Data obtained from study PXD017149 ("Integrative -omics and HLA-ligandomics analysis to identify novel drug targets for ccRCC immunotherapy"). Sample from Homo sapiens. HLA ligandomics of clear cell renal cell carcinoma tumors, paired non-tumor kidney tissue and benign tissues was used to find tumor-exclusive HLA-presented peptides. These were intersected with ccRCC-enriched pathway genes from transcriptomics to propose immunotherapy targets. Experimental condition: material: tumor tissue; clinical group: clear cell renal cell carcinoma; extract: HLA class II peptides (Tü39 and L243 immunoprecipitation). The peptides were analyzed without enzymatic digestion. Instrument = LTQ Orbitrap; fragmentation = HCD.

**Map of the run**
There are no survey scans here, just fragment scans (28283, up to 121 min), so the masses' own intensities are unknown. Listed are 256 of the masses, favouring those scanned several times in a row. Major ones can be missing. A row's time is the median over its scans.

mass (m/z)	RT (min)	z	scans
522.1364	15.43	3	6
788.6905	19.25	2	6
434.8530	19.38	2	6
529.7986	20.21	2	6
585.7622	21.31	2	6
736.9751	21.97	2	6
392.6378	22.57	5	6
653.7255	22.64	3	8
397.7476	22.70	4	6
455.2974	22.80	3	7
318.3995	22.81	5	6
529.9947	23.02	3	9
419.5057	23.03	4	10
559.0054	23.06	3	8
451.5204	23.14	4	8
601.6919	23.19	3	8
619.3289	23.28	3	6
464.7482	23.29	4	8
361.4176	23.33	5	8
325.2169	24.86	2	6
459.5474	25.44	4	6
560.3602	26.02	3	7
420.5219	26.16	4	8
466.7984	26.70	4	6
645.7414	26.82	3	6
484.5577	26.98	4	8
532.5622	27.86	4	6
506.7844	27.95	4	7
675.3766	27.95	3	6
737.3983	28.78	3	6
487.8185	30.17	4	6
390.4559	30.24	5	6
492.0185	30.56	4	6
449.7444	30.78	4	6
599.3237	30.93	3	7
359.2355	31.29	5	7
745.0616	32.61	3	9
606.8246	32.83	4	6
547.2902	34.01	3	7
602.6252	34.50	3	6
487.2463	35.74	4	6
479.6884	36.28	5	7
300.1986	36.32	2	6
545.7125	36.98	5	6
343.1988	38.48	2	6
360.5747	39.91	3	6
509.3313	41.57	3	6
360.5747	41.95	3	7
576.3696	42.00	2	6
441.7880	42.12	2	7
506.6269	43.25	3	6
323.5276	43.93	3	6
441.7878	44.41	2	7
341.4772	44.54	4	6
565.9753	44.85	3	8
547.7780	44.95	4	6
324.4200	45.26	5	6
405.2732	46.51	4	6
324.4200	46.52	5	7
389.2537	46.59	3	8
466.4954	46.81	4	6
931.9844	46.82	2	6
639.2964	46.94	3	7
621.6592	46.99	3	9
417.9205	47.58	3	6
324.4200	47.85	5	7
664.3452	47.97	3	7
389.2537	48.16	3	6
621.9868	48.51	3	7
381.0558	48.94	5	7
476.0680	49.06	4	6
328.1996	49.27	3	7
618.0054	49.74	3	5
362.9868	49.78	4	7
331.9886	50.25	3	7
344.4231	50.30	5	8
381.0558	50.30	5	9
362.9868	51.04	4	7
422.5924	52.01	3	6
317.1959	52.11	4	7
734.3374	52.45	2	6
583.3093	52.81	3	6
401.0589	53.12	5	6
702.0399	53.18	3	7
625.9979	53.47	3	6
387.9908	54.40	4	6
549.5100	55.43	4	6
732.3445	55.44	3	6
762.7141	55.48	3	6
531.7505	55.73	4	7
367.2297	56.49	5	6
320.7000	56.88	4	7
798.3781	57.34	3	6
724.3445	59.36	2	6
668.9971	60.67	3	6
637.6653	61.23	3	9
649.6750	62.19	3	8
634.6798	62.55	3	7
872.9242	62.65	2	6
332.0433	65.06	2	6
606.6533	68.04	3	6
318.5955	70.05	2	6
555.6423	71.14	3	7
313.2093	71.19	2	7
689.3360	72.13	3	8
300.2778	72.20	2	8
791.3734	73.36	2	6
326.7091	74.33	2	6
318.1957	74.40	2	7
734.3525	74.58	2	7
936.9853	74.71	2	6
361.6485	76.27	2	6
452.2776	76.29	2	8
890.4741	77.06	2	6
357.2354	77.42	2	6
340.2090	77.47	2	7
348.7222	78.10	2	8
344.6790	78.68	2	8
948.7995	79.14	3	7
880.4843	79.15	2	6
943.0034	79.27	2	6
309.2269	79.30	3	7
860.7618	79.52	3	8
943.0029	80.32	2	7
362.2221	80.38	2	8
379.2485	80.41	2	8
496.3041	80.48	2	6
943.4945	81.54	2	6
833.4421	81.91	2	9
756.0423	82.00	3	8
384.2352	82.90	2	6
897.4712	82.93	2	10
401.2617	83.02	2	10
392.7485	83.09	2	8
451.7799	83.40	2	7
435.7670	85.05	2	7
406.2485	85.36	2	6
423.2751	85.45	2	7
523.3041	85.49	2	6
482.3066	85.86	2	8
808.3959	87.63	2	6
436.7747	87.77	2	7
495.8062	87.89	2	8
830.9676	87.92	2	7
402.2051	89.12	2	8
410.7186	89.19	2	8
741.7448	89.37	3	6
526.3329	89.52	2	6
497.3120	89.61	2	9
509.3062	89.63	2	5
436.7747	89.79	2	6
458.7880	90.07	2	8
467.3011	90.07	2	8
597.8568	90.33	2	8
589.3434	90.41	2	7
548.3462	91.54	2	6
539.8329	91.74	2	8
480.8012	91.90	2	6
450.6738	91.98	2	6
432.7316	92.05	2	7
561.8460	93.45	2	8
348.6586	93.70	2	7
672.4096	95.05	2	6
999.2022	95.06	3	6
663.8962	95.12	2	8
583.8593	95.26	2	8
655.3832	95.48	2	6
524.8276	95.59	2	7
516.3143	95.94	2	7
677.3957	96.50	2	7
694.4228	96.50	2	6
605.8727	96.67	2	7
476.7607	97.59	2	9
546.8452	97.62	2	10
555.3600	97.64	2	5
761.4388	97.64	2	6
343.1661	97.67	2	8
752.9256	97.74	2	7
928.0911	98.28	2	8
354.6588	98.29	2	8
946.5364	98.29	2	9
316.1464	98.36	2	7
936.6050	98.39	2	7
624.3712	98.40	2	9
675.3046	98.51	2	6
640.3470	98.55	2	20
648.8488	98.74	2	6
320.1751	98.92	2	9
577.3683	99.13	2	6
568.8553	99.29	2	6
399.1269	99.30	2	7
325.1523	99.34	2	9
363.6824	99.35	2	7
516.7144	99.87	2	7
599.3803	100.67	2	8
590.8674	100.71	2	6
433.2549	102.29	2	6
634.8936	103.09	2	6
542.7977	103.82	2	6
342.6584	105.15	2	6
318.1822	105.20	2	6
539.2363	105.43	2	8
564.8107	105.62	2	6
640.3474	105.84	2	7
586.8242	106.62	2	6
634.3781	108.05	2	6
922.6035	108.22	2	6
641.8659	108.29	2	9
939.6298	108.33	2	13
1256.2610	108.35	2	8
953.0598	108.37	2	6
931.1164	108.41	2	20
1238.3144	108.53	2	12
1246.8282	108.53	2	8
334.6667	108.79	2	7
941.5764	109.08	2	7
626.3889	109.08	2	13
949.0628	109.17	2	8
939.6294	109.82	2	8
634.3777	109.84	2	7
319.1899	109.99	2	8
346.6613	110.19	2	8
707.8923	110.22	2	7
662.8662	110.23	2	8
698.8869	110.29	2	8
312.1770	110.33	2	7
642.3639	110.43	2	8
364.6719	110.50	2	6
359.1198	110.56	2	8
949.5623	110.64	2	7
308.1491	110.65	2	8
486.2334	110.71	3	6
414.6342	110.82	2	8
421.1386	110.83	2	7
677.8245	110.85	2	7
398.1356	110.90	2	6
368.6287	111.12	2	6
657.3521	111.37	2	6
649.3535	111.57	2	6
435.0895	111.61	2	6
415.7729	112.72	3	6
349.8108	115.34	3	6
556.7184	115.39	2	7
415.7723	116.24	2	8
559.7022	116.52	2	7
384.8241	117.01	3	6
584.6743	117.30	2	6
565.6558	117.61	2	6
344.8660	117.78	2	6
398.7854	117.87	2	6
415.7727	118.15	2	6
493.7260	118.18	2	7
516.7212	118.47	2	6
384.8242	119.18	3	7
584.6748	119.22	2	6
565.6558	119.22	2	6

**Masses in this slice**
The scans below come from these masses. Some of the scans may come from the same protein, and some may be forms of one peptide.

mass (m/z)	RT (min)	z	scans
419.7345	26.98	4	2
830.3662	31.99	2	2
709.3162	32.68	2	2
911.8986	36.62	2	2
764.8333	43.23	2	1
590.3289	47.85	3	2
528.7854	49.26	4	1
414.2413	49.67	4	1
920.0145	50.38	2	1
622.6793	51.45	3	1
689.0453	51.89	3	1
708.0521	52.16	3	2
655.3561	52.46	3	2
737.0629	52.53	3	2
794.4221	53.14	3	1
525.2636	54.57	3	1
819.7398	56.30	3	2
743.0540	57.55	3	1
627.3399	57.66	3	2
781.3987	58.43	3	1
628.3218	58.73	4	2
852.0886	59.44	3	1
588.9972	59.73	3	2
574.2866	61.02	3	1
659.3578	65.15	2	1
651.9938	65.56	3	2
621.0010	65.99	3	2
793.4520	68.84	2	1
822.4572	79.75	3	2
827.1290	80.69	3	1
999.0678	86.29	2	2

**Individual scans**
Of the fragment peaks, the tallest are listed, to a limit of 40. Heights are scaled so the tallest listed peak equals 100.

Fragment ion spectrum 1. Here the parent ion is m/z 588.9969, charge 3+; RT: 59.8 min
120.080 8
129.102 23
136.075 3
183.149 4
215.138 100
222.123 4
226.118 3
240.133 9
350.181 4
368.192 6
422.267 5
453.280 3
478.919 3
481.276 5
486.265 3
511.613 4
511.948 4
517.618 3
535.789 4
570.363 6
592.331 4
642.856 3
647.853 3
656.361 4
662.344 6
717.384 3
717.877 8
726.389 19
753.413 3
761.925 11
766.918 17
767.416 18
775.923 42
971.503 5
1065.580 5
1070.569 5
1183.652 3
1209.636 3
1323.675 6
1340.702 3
Likeliest peptide: [Gln->pyro-Glu]-QKQIWRIEGSNKVPV
ID confidence: confident
From: Gelsolin (GSN, P06396)
Matched peaks: 215.14 is y(2) | 775.92 is b(13)++ | 726.39 is b(12)++ | 767.42 is b(13)-NH3++ | 766.92 is b(13)-H2O++ | 240.13 is b(2) | 717.88 is b(12)-NH3++ | 368.19 is b(3) | 662.34 is b(11)++ | 1323.68 is b(11) | 481.28 is b(4) | 1065.58 is b(8) | 350.18 is b(3)-H2O | 222.12 is b(2)-H2O | 642.86 is y(11)++ | 1209.64 is b(10) | 453.28 is a(4) | 717.38 is b(12)-H2O++

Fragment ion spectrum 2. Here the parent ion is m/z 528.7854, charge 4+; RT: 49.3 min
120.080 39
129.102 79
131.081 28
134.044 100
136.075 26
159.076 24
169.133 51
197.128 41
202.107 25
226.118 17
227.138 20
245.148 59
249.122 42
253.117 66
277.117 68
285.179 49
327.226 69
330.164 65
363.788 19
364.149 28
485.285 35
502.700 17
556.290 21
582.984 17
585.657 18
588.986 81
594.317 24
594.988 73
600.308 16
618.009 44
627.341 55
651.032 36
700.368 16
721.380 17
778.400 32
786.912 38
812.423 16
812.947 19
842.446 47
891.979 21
Likeliest peptide: GTGQKQIWRIEGSNKVPVD
ID confidence: confident
From: Gelsolin (GSN, P06396)
Matched peaks: 134.04 is y(1) | 594.99 is b(16)+++ | 330.16 is y(3) | 627.34 is b(17)+++ | 842.45 is b(15)++ | 778.40 is b(14)++ | 131.08 is a(2) | 159.08 is b(2) | 891.98 is b(16)++ | 721.38 is b(13)++ | 700.37 is y(12)++ | 812.42 is y(14)-NH3++ | 600.31 is b(6)

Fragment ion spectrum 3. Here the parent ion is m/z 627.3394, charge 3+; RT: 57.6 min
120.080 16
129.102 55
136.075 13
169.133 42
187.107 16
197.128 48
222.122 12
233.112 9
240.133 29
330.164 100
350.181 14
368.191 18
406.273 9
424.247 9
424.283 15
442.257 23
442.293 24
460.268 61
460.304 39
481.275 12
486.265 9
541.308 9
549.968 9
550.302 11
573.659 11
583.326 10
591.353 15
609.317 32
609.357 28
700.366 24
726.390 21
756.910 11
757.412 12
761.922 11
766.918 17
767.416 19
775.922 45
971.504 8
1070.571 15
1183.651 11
Compared with scan 1, the neutral mass is about 115.03 Da heavier. Recurring here: scan 1's b(2), b(3), b(4), b(12)++ and b(13)++. Moved by the same mass, divided by the ion's charge: scan 1's y(2) to 330.16 (y(3) here), y(11)++ to 700.37 (y(12)++ here).
Likeliest peptide: [Gln->pyro-Glu]-QKQIWRIEGSNKVPVD
ID confidence: fairly confident
From: Gelsolin (GSN, P06396)
Matched peaks: 330.16 is y(3) | 197.13 is int(VP) | 775.92 is b(13)++ | 169.13 is int(VP-CO) | 240.13 is b(2) | 700.37 is y(12)++ | 726.39 is b(12)++ | 767.42 is b(13)-NH3++ | 368.19 is b(3) | 766.92 is b(13)-H2O++ | 350.18 is b(3)-H2O | 757.41 is y(13)++ isotope | 481.28 is b(4) | 222.12 is b(2)-H2O | 756.91 is y(13)++ | 233.11 is y(2)

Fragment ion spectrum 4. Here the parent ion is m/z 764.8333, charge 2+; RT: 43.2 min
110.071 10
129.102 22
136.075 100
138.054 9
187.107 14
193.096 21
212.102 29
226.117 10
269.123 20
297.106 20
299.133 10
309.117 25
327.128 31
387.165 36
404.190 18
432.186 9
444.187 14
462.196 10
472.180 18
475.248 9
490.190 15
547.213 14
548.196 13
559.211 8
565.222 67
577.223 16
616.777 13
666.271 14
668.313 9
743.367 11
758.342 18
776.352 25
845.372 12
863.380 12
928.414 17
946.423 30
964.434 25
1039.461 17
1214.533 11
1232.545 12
Likeliest peptide: [Gln->pyro-Glu]-QGGTYSKASTPNGYD
ID confidence: confident
From: Fibrinogen gamma chain (FGG, P02679)
Matched peaks: 136.08 is imm(Y) | 565.22 is y(5) | 327.13 is b(4) | 946.42 is b(10)-H2O | 212.10 is int(PN) | 309.12 is b(4)-H2O | 776.35 is b(8) | 964.43 is b(10) | 297.11 is y(2) | 269.12 is int(PNG) | 758.34 is b(8)-H2O | 472.18 is b(5)-H2O | 1039.46 is y(10) | 577.22 is b(6) | 490.19 is b(5) | 547.21 is y(5)-H2O | 666.27 is y(6) | 548.20 is y(5)-NH3 | 616.78 is b(13)++ | 863.38 is b(9) | 1232.55 is b(13) | 845.37 is b(9)-H2O | 1214.53 is b(13)-H2O | 299.13 is a(4) | 462.20 is a(5) | 432.19 is int(PNGY) | 559.21 is b(6)-H2O

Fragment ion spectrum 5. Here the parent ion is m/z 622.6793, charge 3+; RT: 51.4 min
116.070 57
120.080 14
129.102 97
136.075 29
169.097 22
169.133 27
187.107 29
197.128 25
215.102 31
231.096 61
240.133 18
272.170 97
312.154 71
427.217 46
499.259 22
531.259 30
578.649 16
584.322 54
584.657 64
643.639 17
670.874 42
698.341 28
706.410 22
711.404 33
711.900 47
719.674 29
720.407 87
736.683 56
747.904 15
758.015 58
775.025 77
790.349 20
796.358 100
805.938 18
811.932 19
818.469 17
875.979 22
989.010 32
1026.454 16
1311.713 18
Likeliest peptide: KQIWRIEGSNKVPVDP
ID confidence: fairly confident
From: Gelsolin (GSN, P06396)
Matched peaks: 720.41 is b(12)++ | 312.15 is y(3)-H2O | 231.10 is y(2) | 116.07 is y(1) | 711.90 is b(12)-NH3++ | 427.22 is y(4) | 670.87 is b(11)++ | 711.40 is b(12)-H2O++ | 875.98 is b(15)++ | 240.13 is b(2)-NH3 | 818.47 is b(14)++ | 120.08 is b(2)-H2O++

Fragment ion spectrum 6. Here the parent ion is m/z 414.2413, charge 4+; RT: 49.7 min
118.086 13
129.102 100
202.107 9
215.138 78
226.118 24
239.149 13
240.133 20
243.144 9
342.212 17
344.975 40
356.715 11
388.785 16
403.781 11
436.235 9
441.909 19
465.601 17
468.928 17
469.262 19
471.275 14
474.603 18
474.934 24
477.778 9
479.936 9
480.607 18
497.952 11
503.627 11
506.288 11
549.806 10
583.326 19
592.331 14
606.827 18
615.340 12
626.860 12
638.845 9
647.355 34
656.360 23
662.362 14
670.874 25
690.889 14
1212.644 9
Relative to scan 1, this peptide measures about 111.03 Da lighter. The peaks in common include scan 1's y(2). Moved by the same mass, divided by the ion's charge: that scan's b(11) to 1212.64 (b(10) here), b(11)++ to 606.83 (b(10)++ here), b(12)++ to 670.87 (b(11)++ here).
Likeliest peptide: KQIWRIEGSNKVPV
ID confidence: confident
From: Gelsolin (GSN, P06396)
Matched peaks: 215.14 is y(2) | 670.87 is b(11)++ | 240.13 is b(2)-NH3 | 469.26 is b(7)-NH3++ | 480.61 is b(12)+++ | 606.83 is b(10)++ | 342.21 is int(NKV) | 662.36 is b(11)-NH3++ | 690.89 is y(12)-NH3++ | 118.09 is y(1) | 239.15 is b(2)-H2O | 506.29 is b(8)++ | 356.72 is b(5)++ | 549.81 is b(9)++ | 1212.64 is b(10) | 477.78 is b(7)++

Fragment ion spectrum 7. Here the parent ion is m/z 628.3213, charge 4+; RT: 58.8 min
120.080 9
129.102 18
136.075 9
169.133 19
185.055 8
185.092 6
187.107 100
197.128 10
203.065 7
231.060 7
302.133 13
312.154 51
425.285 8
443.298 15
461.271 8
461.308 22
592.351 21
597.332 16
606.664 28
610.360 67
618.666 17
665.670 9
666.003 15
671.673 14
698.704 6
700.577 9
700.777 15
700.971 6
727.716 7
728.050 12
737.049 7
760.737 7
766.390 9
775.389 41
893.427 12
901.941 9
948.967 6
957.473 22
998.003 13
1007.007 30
Likeliest peptide: DDGTGQKQIWRIEGSNKVPVDPA
ID confidence: fairly confident
From: Gelsolin (GSN, P06396)
Matched peaks: 187.11 is y(2) | 312.15 is int(PVD) | 775.39 is b(21)+++ | 1007.01 is b(18)++ | 957.47 is b(17)++ | 169.13 is int(VP-CO) | 671.67 is b(18)+++ | 302.13 is y(3) | 998.00 is b(18)-H2O++ | 893.43 is b(16)++ | 197.13 is int(VP) | 737.05 is b(20)+++ | 203.07 is a(2) | 231.06 is b(2) | 760.74 is y(21)+++ | 948.97 is b(17)-NH3++

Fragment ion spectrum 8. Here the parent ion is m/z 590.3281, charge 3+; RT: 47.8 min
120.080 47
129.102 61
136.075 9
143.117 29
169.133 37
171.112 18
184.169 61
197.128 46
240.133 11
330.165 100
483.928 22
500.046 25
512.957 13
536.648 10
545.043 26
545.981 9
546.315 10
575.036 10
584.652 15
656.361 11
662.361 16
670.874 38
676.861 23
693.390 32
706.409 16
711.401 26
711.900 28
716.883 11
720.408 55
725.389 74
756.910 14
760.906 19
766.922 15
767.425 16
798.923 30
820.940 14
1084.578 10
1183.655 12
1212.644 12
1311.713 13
Relative to scan 5, the neutral mass is about 97.05 Da lighter. Recurring here: that scan's b(11)++ and b(12)++. Moved by the same mass: scan 5's y(4) to 330.17 (y(3) here).
Likeliest peptide: KQIWRIEGSNKVPVD
ID confidence: fairly confident
From: Gelsolin (GSN, P06396)
Matched peaks: 330.17 is y(3) | 720.41 is b(12)++ | 120.08 is b(2)-H2O++ | 670.87 is b(11)++ | 711.90 is b(12)-NH3++ | 711.40 is b(12)-H2O++ | 662.36 is b(11)-NH3++ | 584.65 is precursor-NH3+++ | 820.94 is y(14)++ | 756.91 is y(13)++ | 1212.64 is b(10) | 240.13 is b(2)-NH3

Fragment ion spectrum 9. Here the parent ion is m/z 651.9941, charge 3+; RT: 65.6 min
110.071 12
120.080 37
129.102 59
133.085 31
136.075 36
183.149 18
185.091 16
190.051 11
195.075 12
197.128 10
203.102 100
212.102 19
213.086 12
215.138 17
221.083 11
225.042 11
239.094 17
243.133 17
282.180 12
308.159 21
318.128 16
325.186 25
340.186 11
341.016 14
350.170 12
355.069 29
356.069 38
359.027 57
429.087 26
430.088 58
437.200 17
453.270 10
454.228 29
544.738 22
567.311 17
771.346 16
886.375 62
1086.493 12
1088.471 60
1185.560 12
Likeliest peptide: NPLEIVSIPDNHGHIDPS
ID confidence: fairly confident
From: Retinoic acid receptor responder protein 1 (RARRES1, P49788)
Matched peaks: 203.10 is y(2) | 1088.47 is y(10) | 454.23 is b(4) | 325.19 is b(3) | 544.74 is y(10)++ | 308.16 is b(3)-NH3 | 212.10 is b(2) | 567.31 is b(5) | 437.20 is b(4)-NH3 | 185.09 is y(2)-H2O | 318.13 is y(3) | 195.08 is b(2)-NH3 | 110.07 is imm(H) | 340.19 is int(PLE) | 453.27 is int(PLEI)

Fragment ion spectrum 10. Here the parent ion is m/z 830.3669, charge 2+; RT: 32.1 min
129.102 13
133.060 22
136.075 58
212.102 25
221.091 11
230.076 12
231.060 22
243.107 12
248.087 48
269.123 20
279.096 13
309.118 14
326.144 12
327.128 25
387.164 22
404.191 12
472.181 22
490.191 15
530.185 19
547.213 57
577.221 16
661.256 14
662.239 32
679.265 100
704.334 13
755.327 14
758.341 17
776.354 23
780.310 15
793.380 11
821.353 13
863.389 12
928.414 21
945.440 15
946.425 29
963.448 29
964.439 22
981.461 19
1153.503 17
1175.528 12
Likeliest peptide: QGGTYSKASTPNGYDN
ID confidence: fairly confident
From: Fibrinogen gamma chain (FGG, P02679)
Matched peaks: 679.27 is y(6) | 136.08 is imm(Y) | 547.21 is int(PNGYD) | 248.09 is y(2) | 662.24 is y(6)-NH3 | 963.45 is b(10)-H2O | 212.10 is int(PN) | 327.13 is b(4)-NH3 | 776.35 is b(8)-NH3 | 133.06 is y(1) | 964.44 is b(10)-NH3 | 231.06 is y(2)-NH3 | 269.12 is int(PNG) | 981.46 is b(10) | 1153.50 is y(11) | 577.22 is b(6)-NH3 | 490.19 is b(5)-NH3 | 780.31 is y(7) | 661.26 is y(6)-H2O | 755.33 is b(15)-H2O++ | 821.35 is precursor-H2O++ | 279.10 is int(YD) | 704.33 is b(7)-H2O | 863.39 is b(9)-NH3 | 243.11 is b(3) | 1175.53 is b(12)-NH3 | 230.08 is y(2)-H2O | 326.14 is b(4)-H2O | 221.09 is int(GY) | 793.38 is b(8)

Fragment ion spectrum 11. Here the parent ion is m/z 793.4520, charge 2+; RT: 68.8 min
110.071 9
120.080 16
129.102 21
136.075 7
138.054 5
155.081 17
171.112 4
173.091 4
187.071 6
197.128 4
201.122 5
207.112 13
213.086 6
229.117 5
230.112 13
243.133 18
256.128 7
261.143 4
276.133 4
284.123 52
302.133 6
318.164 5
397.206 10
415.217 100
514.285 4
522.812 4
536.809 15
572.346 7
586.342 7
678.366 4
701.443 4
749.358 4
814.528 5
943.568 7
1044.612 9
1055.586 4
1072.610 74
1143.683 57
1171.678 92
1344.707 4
Likeliest peptide: KIGRFVIEEVPGEL
ID confidence: confident
From: Gelsolin (GSN, P06396)
Matched peaks: 415.22 is y(4) | 1171.68 is b(10) | 1072.61 is b(9) | 1143.68 is a(10) | 284.12 is int(PGE) | 243.13 is y(2)-H2O | 155.08 is int(PG) | 120.08 is imm(F) | 536.81 is b(9)++ | 397.21 is y(4)-H2O | 1044.61 is a(9) | 943.57 is b(8) | 586.34 is b(10)++ | 187.07 is int(GE) | 318.16 is y(3) | 229.12 is int(EV) | 814.53 is b(7) | 201.12 is int(EV-CO) | 197.13 is int(VP) | 514.29 is y(5) | 261.14 is y(2) | 171.11 is int(IG) | 701.44 is b(6) | 1055.59 is b(9)-NH3 | 1344.71 is y(12)

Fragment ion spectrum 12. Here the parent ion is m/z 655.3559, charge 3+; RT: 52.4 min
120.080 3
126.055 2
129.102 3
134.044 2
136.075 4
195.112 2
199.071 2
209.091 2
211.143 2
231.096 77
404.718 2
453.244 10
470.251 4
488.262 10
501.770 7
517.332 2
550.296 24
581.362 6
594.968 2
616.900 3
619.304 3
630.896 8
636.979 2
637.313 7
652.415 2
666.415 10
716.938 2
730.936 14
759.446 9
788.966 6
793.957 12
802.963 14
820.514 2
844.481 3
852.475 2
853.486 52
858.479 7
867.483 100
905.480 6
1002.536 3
Likeliest peptide: LRVLRAQPVQVAEGSEPD
ID confidence: confident
From: Gelsolin (GSN, P06396)
Matched peaks: 867.48 is b(16)++ | 231.10 is y(2) | 730.94 is b(13)++ | 802.96 is b(15)++ | 793.96 is b(15)-H2O++ | 666.42 is b(12)++ | 453.24 is int(QPVQ) | 759.45 is b(14)++ | 630.90 is b(11)++ | 858.48 is b(16)-H2O++ | 581.36 is b(10)++ | 820.51 is b(7)-NH3 | 134.04 is y(1) | 517.33 is b(9)++

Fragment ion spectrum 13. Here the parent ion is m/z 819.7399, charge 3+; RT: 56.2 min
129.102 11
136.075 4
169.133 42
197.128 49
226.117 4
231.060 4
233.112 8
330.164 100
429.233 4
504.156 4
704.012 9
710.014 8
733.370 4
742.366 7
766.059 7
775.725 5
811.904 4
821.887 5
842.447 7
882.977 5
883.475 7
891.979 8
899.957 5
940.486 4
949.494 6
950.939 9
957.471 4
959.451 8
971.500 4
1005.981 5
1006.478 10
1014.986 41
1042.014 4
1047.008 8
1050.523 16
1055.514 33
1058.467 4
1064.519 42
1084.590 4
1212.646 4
Compared with scan 2, the neutral mass is about 345.09 Da heavier. Recurring here: that scan's y(3). Shifted by that mass, divided by the ion's charge: that scan's b(2) to 504.16 (b(5) here), b(14)++ to 950.94 (b(17)++ here), b(15)++ to 1014.99 (b(18)++ here), b(16)++ to 1064.52 (b(19)++ here).
Likeliest peptide: DDDGTGQKQIWRIEGSNKVPVD
ID confidence: fairly confident
From: Gelsolin (GSN, P06396)
Matched peaks: 330.16 is y(3) | 197.13 is int(VP) | 1064.52 is b(19)++ | 169.13 is int(VP-CO) | 1014.99 is b(18)++ | 1055.51 is b(19)-H2O++ | 1006.48 is b(18)-NH3++ | 950.94 is b(17)++ | 233.11 is y(2) | 821.89 is b(14)++ | 1005.98 is b(18)-H2O++ | 1058.47 is b(10) | 231.06 is b(2) | 429.23 is y(4) | 504.16 is b(5)

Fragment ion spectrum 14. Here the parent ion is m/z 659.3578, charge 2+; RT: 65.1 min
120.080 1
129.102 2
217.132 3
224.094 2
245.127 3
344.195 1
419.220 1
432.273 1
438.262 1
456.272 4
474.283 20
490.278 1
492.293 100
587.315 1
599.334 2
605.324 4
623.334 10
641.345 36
Likeliest peptide: PFVLDKDGVSAAV
ID confidence: tentative
From: Phosphopentomutase (PGM2, Q96G03), if the peptide is right
Matched peaks: 245.13 is b(2) | 217.13 is a(2) | 344.20 is b(3) | 120.08 is imm(F)

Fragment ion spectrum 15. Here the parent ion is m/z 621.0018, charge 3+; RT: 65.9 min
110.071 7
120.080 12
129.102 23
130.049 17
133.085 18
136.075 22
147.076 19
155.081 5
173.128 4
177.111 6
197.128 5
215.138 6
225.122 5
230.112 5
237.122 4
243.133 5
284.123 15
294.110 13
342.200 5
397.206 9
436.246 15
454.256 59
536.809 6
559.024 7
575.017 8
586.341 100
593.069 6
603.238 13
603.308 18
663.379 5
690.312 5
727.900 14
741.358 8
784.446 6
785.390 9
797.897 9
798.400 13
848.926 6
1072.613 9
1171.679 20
Against scan 11, the neutral mass is about 275.09 Da heavier. Shared peaks include that scan's b(9), b(9)++, b(10) and b(10)++. Moved by the same mass: scan 11's y(4) to 690.31 (y(6) here).
Likeliest peptide: KIGRFVIEEVPGELM[Oxidation]Q
ID confidence: fairly confident
From: Gelsolin (GSN, P06396)
Matched peaks: 586.34 is b(10)++ | 1171.68 is b(10) | 147.08 is y(1) | 130.05 is y(1)-NH3 | 284.12 is int(PGE) | 727.90 is b(13)++ | 294.11 is y(2) | 120.08 is imm(F) | 1072.61 is b(9) | 397.21 is int(PGEL) | 215.14 is int(IE-CO) | 784.45 is b(14)++ | 536.81 is b(9)++ | 155.08 is int(PG) | 230.11 is y(2)-CH4SO | 243.13 is int(IE) | 663.38 is b(12)++ | 690.31 is y(6) | 225.12 is int(IE-H2O) | 342.20 is int(VIE) | 197.13 is int(VP)

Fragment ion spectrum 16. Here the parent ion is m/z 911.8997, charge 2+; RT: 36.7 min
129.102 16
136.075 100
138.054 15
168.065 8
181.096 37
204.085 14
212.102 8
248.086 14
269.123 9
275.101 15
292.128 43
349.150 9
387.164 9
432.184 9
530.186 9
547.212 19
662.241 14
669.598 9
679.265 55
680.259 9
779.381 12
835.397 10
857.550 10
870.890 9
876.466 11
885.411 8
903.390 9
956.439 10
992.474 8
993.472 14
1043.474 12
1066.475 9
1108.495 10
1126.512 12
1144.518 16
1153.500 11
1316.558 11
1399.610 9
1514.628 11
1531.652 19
Against scan 10, the neutral mass is about 163.07 Da heavier. Recurring here: scan 10's y(2), y(6) and y(11). Shifted by that mass: that scan's b(8) to 956.44 (b(9) here), b(10) to 1144.52 (b(11) here).
Likeliest peptide: YQGGTYSKASTPNGYDN
ID confidence: confident
From: Fibrinogen gamma chain (FGG, P02679)
Matched peaks: 136.08 is imm(Y) | 679.27 is y(6) | 292.13 is b(2) | 1531.65 is y(15) | 547.21 is int(PNGYD) | 1144.52 is b(11) | 275.10 is b(2)-NH3 | 662.24 is y(6)-NH3 | 248.09 is y(2) | 1043.47 is b(10) | 1126.51 is b(11)-H2O | 1153.50 is y(11) | 1514.63 is y(15)-NH3 | 1316.56 is y(12) | 956.44 is b(9) | 1066.48 is y(10) | 349.15 is b(3) | 432.18 is int(PNGY) | 903.39 is precursor-NH3++ | 269.12 is int(PNG) | 1399.61 is y(13)-H2O | 212.10 is int(PN) | 885.41 is b(8)

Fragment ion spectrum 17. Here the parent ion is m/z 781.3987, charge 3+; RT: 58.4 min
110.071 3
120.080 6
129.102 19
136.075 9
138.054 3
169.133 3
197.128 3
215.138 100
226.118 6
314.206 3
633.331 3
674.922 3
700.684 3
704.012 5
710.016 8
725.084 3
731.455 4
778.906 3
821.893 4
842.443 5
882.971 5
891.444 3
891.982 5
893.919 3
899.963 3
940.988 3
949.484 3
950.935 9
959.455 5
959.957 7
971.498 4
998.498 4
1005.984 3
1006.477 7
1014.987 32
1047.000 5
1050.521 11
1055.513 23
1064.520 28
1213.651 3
Compared with scan 13, this peptide measures about 115.02 Da lighter. Shared peaks include scan 13's b(14)++, b(17)++, b(18)++ and b(19)++. Shifted by that mass: that scan's y(3) to 215.14 (y(2) here), y(4) to 314.21 (y(3) here).
Likeliest peptide: DDDGTGQKQIWRIEGSNKVPV
ID confidence: fairly confident
From: Gelsolin (GSN, P06396)
Matched peaks: 215.14 is y(2) | 1014.99 is b(18)++ | 1064.52 is b(19)++ | 1055.51 is b(19)-H2O++ | 950.94 is b(17)++ | 1006.48 is b(18)-NH3++ | 821.89 is b(14)++ | 314.21 is y(3) | 1005.98 is b(18)-H2O++ | 197.13 is y(2)-H2O | 893.92 is b(16)++

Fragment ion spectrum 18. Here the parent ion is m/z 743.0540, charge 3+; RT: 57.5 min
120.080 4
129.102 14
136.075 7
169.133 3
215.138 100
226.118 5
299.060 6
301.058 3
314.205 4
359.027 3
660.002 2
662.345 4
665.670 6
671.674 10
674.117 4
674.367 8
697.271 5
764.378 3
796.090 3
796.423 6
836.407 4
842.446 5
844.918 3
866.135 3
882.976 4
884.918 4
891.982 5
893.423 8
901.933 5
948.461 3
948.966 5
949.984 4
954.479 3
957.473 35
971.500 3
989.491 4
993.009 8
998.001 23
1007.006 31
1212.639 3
Against scan 17, this peptide measures about 115.03 Da lighter. Shared peaks include scan 17's y(2) and y(3). Shifted by that mass, divided by the ion's charge: that scan's b(14)++ to 764.38 (b(13)++ here), b(16)++ to 836.41 (b(15)++ here), b(17)++ to 893.42 (b(16)++ here), b(18)++ to 957.47 (b(17)++ here), b(19)++ to 1007.01 (b(18)++ here).
Likeliest peptide: DDGTGQKQIWRIEGSNKVPV
ID confidence: fairly confident
From: Gelsolin (GSN, P06396)
Matched peaks: 215.14 is y(2) | 957.47 is b(17)++ | 1007.01 is b(18)++ | 998.00 is b(18)-H2O++ | 893.42 is b(16)++ | 948.97 is b(17)-NH3++ | 836.41 is b(15)++ | 314.21 is y(3) | 884.92 is b(16)-NH3++ | 948.46 is b(17)-H2O++ | 764.38 is b(13)++

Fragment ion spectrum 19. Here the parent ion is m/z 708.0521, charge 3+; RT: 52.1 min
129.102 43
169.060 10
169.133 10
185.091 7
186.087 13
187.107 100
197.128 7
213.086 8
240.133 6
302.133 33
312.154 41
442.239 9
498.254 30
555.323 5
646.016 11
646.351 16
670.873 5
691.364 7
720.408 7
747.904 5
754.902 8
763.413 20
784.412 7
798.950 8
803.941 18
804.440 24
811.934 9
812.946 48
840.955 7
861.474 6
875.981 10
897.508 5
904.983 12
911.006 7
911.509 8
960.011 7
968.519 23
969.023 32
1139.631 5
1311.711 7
Relative to scan 7, the neutral mass is about 388.12 Da lighter. The peaks in common include scan 7's y(2) and y(3). Shifted by that mass, divided by the ion's charge: scan 7's b(17)++ to 763.41 (b(13)++ here), b(18)++ to 812.95 (b(14)++ here).
Likeliest peptide: GQKQIWRIEGSNKVPVDPA
ID confidence: confident
From: Gelsolin (GSN, P06396)
Matched peaks: 187.11 is y(2) | 812.95 is b(14)++ | 312.15 is int(PVD) | 302.13 is y(3) | 969.02 is y(17)++ | 498.25 is y(5) | 804.44 is b(14)-NH3++ | 968.52 is b(17)++ | 763.41 is b(13)++ | 803.94 is b(14)-H2O++ | 646.35 is y(17)+++ | 186.09 is b(2) | 904.98 is y(16)++ | 169.13 is int(VP-CO) | 169.06 is b(2)-NH3 | 442.24 is b(4) | 911.51 is b(16)++ isotope | 213.09 is int(DP) | 754.90 is b(13)-NH3++ | 840.96 is y(15)++ | 960.01 is b(17)-NH3++ | 185.09 is int(DP-CO) | 911.01 is b(16)++ | 784.41 is y(14)++ | 197.13 is int(VP) | 861.47 is b(15)++ | 897.51 is b(7) | 555.32 is b(5) | 1139.63 is b(9)

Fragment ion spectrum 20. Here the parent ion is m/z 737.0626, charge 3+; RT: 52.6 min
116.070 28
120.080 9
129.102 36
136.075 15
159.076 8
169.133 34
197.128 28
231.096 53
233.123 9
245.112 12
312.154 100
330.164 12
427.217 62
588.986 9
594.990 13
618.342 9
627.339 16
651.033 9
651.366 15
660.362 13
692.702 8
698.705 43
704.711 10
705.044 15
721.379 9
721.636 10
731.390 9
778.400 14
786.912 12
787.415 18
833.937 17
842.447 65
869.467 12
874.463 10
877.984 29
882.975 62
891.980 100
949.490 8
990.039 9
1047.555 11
Compared with scan 2, this peptide measures about 97.05 Da heavier. Shared peaks include scan 2's b(2), b(13)++, b(14)++, b(15)++ and b(16)++. Moved by the same mass: that scan's y(1) to 231.10 (y(2) here), y(3) to 427.22 (y(4) here).
Likeliest peptide: GTGQKQIWRIEGSNKVPVDP
ID confidence: fairly confident
From: Gelsolin (GSN, P06396)
Matched peaks: 891.98 is b(16)++ | 312.15 is y(3)-H2O | 842.45 is b(15)++ | 882.98 is b(16)-H2O++ | 427.22 is y(4) | 231.10 is y(2) | 169.13 is int(VP-CO) | 197.13 is int(VP) | 116.07 is y(1) | 833.94 is b(15)-NH3++ | 778.40 is b(14)++ | 330.16 is y(3) | 869.47 is y(15)++ | 1047.56 is b(19)++ | 731.39 is precursor-NH3+++ | 990.04 is b(18)++ | 721.38 is b(13)++ | 159.08 is b(2)

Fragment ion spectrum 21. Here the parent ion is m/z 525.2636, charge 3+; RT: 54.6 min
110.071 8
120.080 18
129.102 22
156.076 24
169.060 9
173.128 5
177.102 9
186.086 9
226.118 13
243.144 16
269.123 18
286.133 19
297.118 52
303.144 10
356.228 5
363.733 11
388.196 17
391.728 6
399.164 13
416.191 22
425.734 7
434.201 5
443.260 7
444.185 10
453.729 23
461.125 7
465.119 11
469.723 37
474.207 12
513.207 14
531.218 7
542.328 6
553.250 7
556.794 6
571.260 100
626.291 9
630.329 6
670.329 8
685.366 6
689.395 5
Likeliest peptide: EGQFSINKVPGNFH
ID confidence: confident
From: Endoplasmic reticulum-Golgi intermediate compartment protein 1 (ERGIC1, Q969X5)
Matched peaks: 571.26 is y(5) | 297.12 is b(3)-H2O | 156.08 is y(1) | 416.19 is int(PGNF) | 286.13 is y(5)++ | 120.08 is imm(F) | 269.12 is int(PGN) | 243.14 is int(NK) | 474.21 is y(4) | 444.19 is b(4)-H2O | 303.14 is y(2) | 186.09 is int(GQ) | 169.06 is b(2)-H2O | 670.33 is y(6) | 110.07 is imm(H) | 443.26 is int(SINK) | 531.22 is b(5)-H2O | 630.33 is y(11)++ | 556.79 is y(10)++ | 356.23 is int(INK)

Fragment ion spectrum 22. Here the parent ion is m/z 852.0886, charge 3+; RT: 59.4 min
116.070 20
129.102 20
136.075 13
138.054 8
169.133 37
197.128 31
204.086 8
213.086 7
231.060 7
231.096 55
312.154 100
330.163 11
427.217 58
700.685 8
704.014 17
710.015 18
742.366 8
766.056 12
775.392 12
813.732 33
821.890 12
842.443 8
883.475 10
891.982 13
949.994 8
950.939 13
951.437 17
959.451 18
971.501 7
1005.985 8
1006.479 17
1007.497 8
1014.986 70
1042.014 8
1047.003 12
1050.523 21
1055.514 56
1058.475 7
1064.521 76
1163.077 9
Against scan 13, the neutral mass is about 97.05 Da heavier. Recurring here: that scan's b(2), b(10), b(14)++, b(17)++, b(18)++ and b(19)++. Moved by the same mass: scan 13's y(2) to 330.16 (y(3) here), y(3) to 427.22 (y(4) here).
Likeliest peptide: DDDGTGQKQIWRIEGSNKVPVDP
ID confidence: fairly confident
From: Gelsolin (GSN, P06396)
Matched peaks: 312.15 is y(3)-H2O | 1064.52 is b(19)++ | 1014.99 is b(18)++ | 427.22 is y(4) | 1055.51 is b(19)-H2O++ | 231.10 is y(2) | 169.13 is int(VP-CO) | 197.13 is int(VP) | 116.07 is y(1) | 951.44 is b(17)++ isotope | 1006.48 is b(18)-NH3++ | 950.94 is b(17)++ | 821.89 is b(14)++ | 330.16 is y(3) | 1005.99 is b(18)-H2O++ | 1058.48 is b(10) | 231.06 is b(2) | 213.09 is y(2)-H2O

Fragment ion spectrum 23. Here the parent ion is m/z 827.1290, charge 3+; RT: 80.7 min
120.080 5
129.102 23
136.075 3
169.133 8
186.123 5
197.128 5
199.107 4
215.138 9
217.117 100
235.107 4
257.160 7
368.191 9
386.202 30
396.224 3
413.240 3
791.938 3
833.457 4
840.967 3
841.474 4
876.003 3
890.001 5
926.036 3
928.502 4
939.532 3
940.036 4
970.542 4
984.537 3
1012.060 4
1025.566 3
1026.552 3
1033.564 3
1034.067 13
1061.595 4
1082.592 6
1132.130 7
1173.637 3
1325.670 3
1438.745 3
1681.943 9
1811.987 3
Likeliest peptide: AGKEPGLQIWRVEKFDLVPVPT
ID confidence: fairly confident
From: Gelsolin (GSN, P06396)
Matched peaks: 217.12 is y(2) | 386.20 is b(4) | 1034.07 is b(18)++ | 368.19 is b(4)-H2O | 169.13 is int(VP-CO) | 1132.13 is b(20)++ | 257.16 is b(3) | 1082.59 is b(19)++ | 186.12 is int(GK) | 197.13 is int(VP) | 120.08 is b(3)-H2O++ | 841.47 is y(14)-NH3++ | 199.11 is y(2)-H2O | 970.54 is y(16)++ | 413.24 is y(4) | 984.54 is b(17)++ | 840.97 is y(14)-H2O++ | 1025.57 is b(18)-NH3++ | 396.22 is int(PGLQ)

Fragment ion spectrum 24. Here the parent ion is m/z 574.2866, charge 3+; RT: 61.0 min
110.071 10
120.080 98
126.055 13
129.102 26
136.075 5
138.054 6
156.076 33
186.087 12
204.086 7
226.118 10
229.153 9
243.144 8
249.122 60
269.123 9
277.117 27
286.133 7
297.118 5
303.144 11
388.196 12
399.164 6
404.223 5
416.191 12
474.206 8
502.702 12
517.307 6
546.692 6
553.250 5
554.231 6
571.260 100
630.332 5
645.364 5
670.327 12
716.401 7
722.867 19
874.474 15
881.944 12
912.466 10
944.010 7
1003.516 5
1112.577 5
Compared with scan 21, this peptide measures about 147.07 Da heavier. The peaks in common include scan 21's y(1), y(2), y(4), y(5), y(5)++, y(6) and y(11)++.
Likeliest peptide: FEGQFSINKVPGNFH
ID confidence: confident
From: Endoplasmic reticulum-Golgi intermediate compartment protein 1 (ERGIC1, Q969X5)
Matched peaks: 571.26 is y(5) | 120.08 is imm(F) | 249.12 is a(2) | 156.08 is y(1) | 277.12 is b(2) | 722.87 is y(13)++ | 416.19 is int(PGNF) | 670.33 is y(6) | 186.09 is int(GQ) | 303.14 is y(2) | 912.47 is y(8) | 110.07 is imm(H) | 269.12 is int(PGN) | 243.14 is int(NK) | 474.21 is y(4) | 286.13 is y(5)++ | 554.23 is y(5)-NH3 | 630.33 is y(11)++ | 1112.58 is y(10)

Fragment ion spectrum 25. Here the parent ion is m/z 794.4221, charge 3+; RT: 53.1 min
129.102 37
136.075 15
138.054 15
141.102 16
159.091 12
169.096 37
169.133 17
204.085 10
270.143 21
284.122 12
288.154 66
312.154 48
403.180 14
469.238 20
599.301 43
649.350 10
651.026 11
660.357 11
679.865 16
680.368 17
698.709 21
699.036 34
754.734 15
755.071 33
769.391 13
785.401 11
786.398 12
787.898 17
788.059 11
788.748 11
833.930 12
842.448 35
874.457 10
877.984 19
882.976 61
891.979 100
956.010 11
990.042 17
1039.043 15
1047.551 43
Compared with scan 20, the neutral mass is about 172.08 Da heavier. The peaks in common include scan 20's b(15)++, b(16)++, b(18)++ and b(19)++. Moved by the same mass: scan 20's y(1) to 288.15 (y(3) here), y(2) to 403.18 (y(4) here), y(4) to 599.30 (y(6) here).
Likeliest peptide: GTGQKQIWRIEGSNKVPVDPAT
ID confidence: tentative
From: Gelsolin (GSN, P06396), if the peptide is right
Matched peaks: 891.98 is b(16)++ | 288.15 is y(3) | 882.98 is b(16)-H2O++ | 312.15 is int(PVD) | 599.30 is y(6) | 1047.55 is b(19)++ | 169.10 is int(PA) | 842.45 is b(15)++ | 270.14 is y(3)-H2O | 990.04 is b(18)++ | 141.10 is int(PA-CO) | 1039.04 is b(19)-NH3++ | 403.18 is y(4) | 769.39 is b(14)-H2O++ | 833.93 is b(15)-NH3++ | 284.12 is int(DPA) | 159.09 is imm(W) | 788.75 is precursor-NH3+++ | 649.35 is b(11)++

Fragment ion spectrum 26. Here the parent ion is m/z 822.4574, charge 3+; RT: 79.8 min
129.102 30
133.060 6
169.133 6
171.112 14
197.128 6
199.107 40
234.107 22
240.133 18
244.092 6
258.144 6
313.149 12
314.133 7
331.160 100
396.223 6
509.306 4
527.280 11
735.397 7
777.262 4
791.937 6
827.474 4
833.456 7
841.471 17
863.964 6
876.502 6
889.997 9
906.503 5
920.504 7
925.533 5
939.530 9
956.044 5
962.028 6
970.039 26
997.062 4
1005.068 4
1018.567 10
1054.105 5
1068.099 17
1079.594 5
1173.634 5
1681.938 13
Likeliest peptide: KEPGLQIWRVEKFDLVPVPTN
ID confidence: fairly confident
From: Gelsolin (GSN, P06396)
Matched peaks: 331.16 is y(3) | 199.11 is int(PT) | 970.04 is b(16)++ | 234.11 is y(2) | 240.13 is b(2)-H2O | 1068.10 is b(18)++ | 171.11 is int(GL) | 313.15 is y(3)-H2O | 527.28 is y(5) | 1018.57 is b(17)++ | 314.13 is y(3)-NH3 | 920.50 is b(15)++ | 396.22 is int(PGLQ) | 169.13 is int(VP-CO) | 133.06 is y(1) | 197.13 is int(VP) | 258.14 is b(2) | 863.96 is b(14)++ | 962.03 is y(16)-H2O++ | 509.31 is int(PGLQI)

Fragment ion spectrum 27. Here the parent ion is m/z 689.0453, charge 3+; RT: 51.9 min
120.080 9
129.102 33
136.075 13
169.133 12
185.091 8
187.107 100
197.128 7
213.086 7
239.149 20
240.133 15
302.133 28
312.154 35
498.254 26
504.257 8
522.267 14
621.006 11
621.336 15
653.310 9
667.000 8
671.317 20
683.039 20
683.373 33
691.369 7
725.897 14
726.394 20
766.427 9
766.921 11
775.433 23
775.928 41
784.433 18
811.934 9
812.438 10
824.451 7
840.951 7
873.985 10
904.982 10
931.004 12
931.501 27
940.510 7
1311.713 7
Relative to scan 19, this peptide measures about 57.02 Da lighter. Recurring here: that scan's y(2), y(3), y(5), y(15)++ and y(16)++. Moved by the same mass, divided by the ion's charge: that scan's b(14)++ to 784.43 (b(13)++ here).
Likeliest peptide: QKQIWRIEGSNKVPVDPA
ID confidence: fairly confident
From: Gelsolin (GSN, P06396)
Matched peaks: 187.11 is y(2) | 775.93 is b(13)-NH3++ | 312.15 is int(PVD) | 683.37 is precursor-H2O+++ isotope | 302.13 is y(3) | 931.50 is b(16)-NH3++ | 498.25 is y(5) | 775.43 is b(13)-H2O++ | 683.04 is precursor-H2O+++ | 239.15 is b(2)-H2O | 726.39 is b(12)-NH3++ | 784.43 is b(13)++ | 240.13 is b(2)-NH3 | 725.90 is b(12)-H2O++ | 931.00 is b(16)-H2O++ | 169.13 is int(VP-CO) | 904.98 is y(16)++ | 873.99 is b(15)-NH3++ | 120.08 is b(2)-H2O++ | 185.09 is int(DP-CO) | 213.09 is int(DP) | 197.13 is int(VP) | 840.95 is y(15)++ | 691.37 is y(13)++ | 824.45 is b(14)-NH3++

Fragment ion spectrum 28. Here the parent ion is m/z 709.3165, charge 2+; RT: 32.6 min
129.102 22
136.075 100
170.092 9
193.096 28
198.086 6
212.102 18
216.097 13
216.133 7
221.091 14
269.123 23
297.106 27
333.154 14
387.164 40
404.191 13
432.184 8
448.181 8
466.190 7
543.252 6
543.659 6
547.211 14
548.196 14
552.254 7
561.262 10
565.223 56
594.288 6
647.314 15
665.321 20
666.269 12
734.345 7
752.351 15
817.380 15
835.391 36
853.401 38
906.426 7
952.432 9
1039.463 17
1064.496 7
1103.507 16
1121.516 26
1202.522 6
Against scan 4, this peptide measures about 111.03 Da lighter. Recurring here: that scan's y(2), y(5), y(6) and y(10). Moved by the same mass: that scan's b(4) to 216.10 (b(3) here), b(6) to 466.19 (b(5) here), b(8) to 665.32 (b(7) here), b(9) to 752.35 (b(8) here), b(10) to 853.40 (b(9) here).
Likeliest peptide: GGTYSKASTPNGYD
ID confidence: confident
From: Fibrinogen gamma chain (FGG, P02679)
Matched peaks: 136.08 is imm(Y) | 565.22 is y(5) | 853.40 is b(9) | 835.39 is b(9)-H2O | 193.10 is int(GY-CO) | 297.11 is y(2) | 1121.52 is b(12) | 269.12 is int(PNG) | 665.32 is b(7) | 212.10 is int(PN) | 1039.46 is y(10) | 1103.51 is b(12)-H2O | 752.35 is b(8) | 647.31 is b(7)-H2O | 547.21 is y(5)-H2O | 548.20 is y(5)-NH3 | 221.09 is int(GY) | 216.10 is b(3) | 666.27 is y(6) | 561.26 is b(12)++ | 952.43 is y(9) | 432.18 is int(PNGY) | 448.18 is b(5)-H2O | 466.19 is b(5) | 216.13 is int(SK) | 552.25 is b(12)-H2O++ | 734.35 is b(8)-H2O | 1064.50 is b(11) | 198.09 is b(3)-H2O | 1202.52 is y(11) | 594.29 is b(6)

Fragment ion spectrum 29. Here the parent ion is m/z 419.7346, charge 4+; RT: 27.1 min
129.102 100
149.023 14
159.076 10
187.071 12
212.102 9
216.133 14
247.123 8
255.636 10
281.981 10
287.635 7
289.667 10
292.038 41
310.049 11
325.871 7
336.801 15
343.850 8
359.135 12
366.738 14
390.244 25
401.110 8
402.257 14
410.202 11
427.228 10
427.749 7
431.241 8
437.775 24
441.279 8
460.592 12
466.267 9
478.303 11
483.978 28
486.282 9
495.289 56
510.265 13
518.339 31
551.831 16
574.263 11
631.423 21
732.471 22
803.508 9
Likeliest peptide: SKPNM[Oxidation]IDAATLKSRK
ID confidence: confident
From: Fibrinogen gamma chain (FGG, P02679)
Matched peaks: 129.10 is y(1)-H2O | 495.29 is y(9)++ | 518.34 is y(4) | 390.24 is y(3) | 437.78 is y(8)++ | 732.47 is y(6) | 631.42 is y(5) | 551.83 is y(10)++ | 366.74 is y(6)++ | 402.26 is y(7)++ | 216.13 is b(2) | 510.27 is b(5)-CH4SO | 359.14 is int(PNM[Oxidation]) | 187.07 is int(DA) | 410.20 is b(4)-NH3 | 574.26 is b(5) | 427.23 is b(4) | 159.08 is int(DA-CO) | 486.28 is y(9)-H2O++ | 212.10 is int(PN) | 803.51 is y(7) | 287.64 is b(5)++

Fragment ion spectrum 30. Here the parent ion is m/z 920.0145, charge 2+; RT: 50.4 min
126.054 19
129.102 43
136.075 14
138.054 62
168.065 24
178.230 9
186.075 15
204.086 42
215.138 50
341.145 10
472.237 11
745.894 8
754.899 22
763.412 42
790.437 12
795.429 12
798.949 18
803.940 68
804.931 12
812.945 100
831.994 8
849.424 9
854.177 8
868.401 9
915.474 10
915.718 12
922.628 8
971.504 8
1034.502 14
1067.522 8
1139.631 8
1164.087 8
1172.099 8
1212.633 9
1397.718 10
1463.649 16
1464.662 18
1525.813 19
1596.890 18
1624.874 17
Against scan 6, the neutral mass is about 185.08 Da heavier. Shared peaks include scan 6's y(2). Moved by the same mass, divided by the ion's charge: that scan's b(10) to 1397.72 (b(12) here), b(11)++ to 763.41 (b(13)++ here).
Likeliest peptide: GQKQIWRIEGSNKVPV
ID confidence: fairly confident
From: Gelsolin (GSN, P06396)
Matched peaks: 812.95 is b(14)++ | 803.94 is b(14)-H2O++ | 215.14 is y(2) | 763.41 is b(13)++ | 754.90 is b(13)-NH3++ | 1525.81 is b(13) | 1596.89 is a(14) | 1624.87 is b(14) | 1397.72 is b(12) | 1139.63 is b(9)

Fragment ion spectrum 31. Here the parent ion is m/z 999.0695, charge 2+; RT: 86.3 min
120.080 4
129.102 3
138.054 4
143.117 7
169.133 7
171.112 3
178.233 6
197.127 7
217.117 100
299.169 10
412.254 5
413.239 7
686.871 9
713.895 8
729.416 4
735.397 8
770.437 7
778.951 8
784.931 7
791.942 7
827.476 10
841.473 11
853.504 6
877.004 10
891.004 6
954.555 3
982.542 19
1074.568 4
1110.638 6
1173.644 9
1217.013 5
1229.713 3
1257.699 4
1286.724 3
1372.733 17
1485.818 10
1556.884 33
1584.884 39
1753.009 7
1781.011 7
Against scan 23, this peptide measures about 482.24 Da lighter. Shared peaks include that scan's y(2) and y(4). Shifted by that mass, divided by the ion's charge: scan 23's b(19)++ to 841.47 (b(14)++ here), b(20)++ to 891.00 (b(15)++ here).
Likeliest peptide: GLQIWRVEKFDLVPVPT
ID confidence: confident
From: Gelsolin (GSN, P06396)
Matched peaks: 217.12 is y(2) | 1584.88 is b(13) | 1556.88 is a(13) | 982.54 is b(8) | 1372.73 is b(11) | 841.47 is b(14)++ | 1485.82 is b(12) | 299.17 is b(3) | 686.87 is b(11)++ | 197.13 is int(VP) | 784.93 is y(13)-NH3++ | 1781.01 is b(15) | 169.13 is int(VP-CO) | 413.24 is y(4) | 1753.01 is a(15) | 143.12 is a(2) | 891.00 is b(15)++ | 853.50 is b(7) | 1110.64 is b(9) | 412.25 is b(4) | 120.08 is imm(F) | 1257.70 is b(10) | 171.11 is b(2) | 954.56 is a(8) | 1229.71 is a(10)

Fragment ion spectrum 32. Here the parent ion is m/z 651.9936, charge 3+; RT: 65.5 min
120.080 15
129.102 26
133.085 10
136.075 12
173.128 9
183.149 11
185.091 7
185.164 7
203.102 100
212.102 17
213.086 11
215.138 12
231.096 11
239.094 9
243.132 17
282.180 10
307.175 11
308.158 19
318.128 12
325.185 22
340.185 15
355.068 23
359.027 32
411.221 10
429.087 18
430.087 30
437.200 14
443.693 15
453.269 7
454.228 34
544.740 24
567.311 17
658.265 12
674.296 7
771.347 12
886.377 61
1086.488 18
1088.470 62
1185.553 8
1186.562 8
Same precursor as scan 9 and at about the same time. Recurring here: that scan's b(2), b(3), b(4), b(5), y(2), y(3), y(10) and y(10)++.
Likeliest peptide: NPLEIVSIPDNHGHIDPS
ID confidence: fairly confident
From: Retinoic acid receptor responder protein 1 (RARRES1, P49788)
Matched peaks: 203.10 is y(2) | 1088.47 is y(10) | 454.23 is b(4) | 544.74 is y(10)++ | 325.19 is b(3) | 308.16 is b(3)-NH3 | 243.13 is int(LE) | 212.10 is b(2) | 567.31 is b(5) | 340.19 is int(PLE) | 437.20 is b(4)-NH3 | 658.27 is int(PDNHGH) | 318.13 is y(3) | 215.14 is int(LE-CO) | 213.09 is int(PD) | 307.18 is b(3)-H2O | 453.27 is int(PLEI) | 185.09 is y(2)-H2O

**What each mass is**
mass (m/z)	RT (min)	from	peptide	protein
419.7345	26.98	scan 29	SKPNM[Oxidation]IDAATLKSRK	FGG
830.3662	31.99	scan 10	QGGTYSKASTPNGYDN	FGG
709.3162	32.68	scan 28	GGTYSKASTPNGYD	FGG
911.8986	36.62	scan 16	YQGGTYSKASTPNGYDN	FGG
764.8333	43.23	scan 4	[Gln->pyro-Glu]-QGGTYSKASTPNGYD	FGG
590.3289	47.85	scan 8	KQIWRIEGSNKVPVD	GSN
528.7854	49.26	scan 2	GTGQKQIWRIEGSNKVPVD	GSN
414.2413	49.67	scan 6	KQIWRIEGSNKVPV	GSN
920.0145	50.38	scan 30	GQKQIWRIEGSNKVPV	GSN
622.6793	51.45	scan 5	KQIWRIEGSNKVPVDP	GSN
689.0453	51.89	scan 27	QKQIWRIEGSNKVPVDPA	GSN
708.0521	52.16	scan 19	GQKQIWRIEGSNKVPVDPA	GSN
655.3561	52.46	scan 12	LRVLRAQPVQVAEGSEPD	GSN
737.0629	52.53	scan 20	GTGQKQIWRIEGSNKVPVDP	GSN
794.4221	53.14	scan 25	GTGQKQIWRIEGSNKVPVDPAT (uncertain)	GSN, if the peptide is right
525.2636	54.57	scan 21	EGQFSINKVPGNFH	ERGIC1
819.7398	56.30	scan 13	DDDGTGQKQIWRIEGSNKVPVD	GSN
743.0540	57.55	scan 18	DDGTGQKQIWRIEGSNKVPV	GSN
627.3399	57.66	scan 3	[Gln->pyro-Glu]-QKQIWRIEGSNKVPVD	GSN
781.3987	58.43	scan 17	DDDGTGQKQIWRIEGSNKVPV	GSN
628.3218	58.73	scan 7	DDGTGQKQIWRIEGSNKVPVDPA	GSN
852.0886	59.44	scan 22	DDDGTGQKQIWRIEGSNKVPVDP	GSN
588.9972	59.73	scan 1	[Gln->pyro-Glu]-QKQIWRIEGSNKVPV	GSN
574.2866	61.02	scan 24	FEGQFSINKVPGNFH	ERGIC1
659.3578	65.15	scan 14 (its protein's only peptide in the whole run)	PFVLDKDGVSAAV (uncertain)	PGM2, if the peptide is right (rests on one peptide)
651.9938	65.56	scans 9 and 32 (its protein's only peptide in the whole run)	NPLEIVSIPDNHGHIDPS	RARRES1 (rests on one peptide)
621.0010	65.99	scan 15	KIGRFVIEEVPGELM[Oxidation]Q	GSN
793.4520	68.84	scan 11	KIGRFVIEEVPGEL	GSN
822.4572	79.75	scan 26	KEPGLQIWRVEKFDLVPVPTN	GSN
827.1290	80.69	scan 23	AGKEPGLQIWRVEKFDLVPVPT	GSN
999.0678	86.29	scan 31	GLQIWRVEKFDLVPVPT	GSN

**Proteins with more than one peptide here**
- Scans 1, 2, 3, 5, 6, 7, 8, 11, 12, 13, 15, 17, 18, 19, 20, 22, 23, 26, 27, 30 and 31: 21 peptides of Gelsolin (GSN, P06396). These scans cover residues 62-84, 440-463, 622-639 and 675-690 of its 782 residues. Scan 25 may belong here too.
- Scans 4, 10, 16, 28 and 29: 5 peptides of Fibrinogen gamma chain (FGG, P02679). These scans cover residues 100-114 and 375-391 of its 453 residues.
- Scans 21 and 24: 2 peptides of Endoplasmic reticulum-Golgi intermediate compartment protein 1 (ERGIC1, Q969X5). These scans cover residues 117-131 of its 290 residues.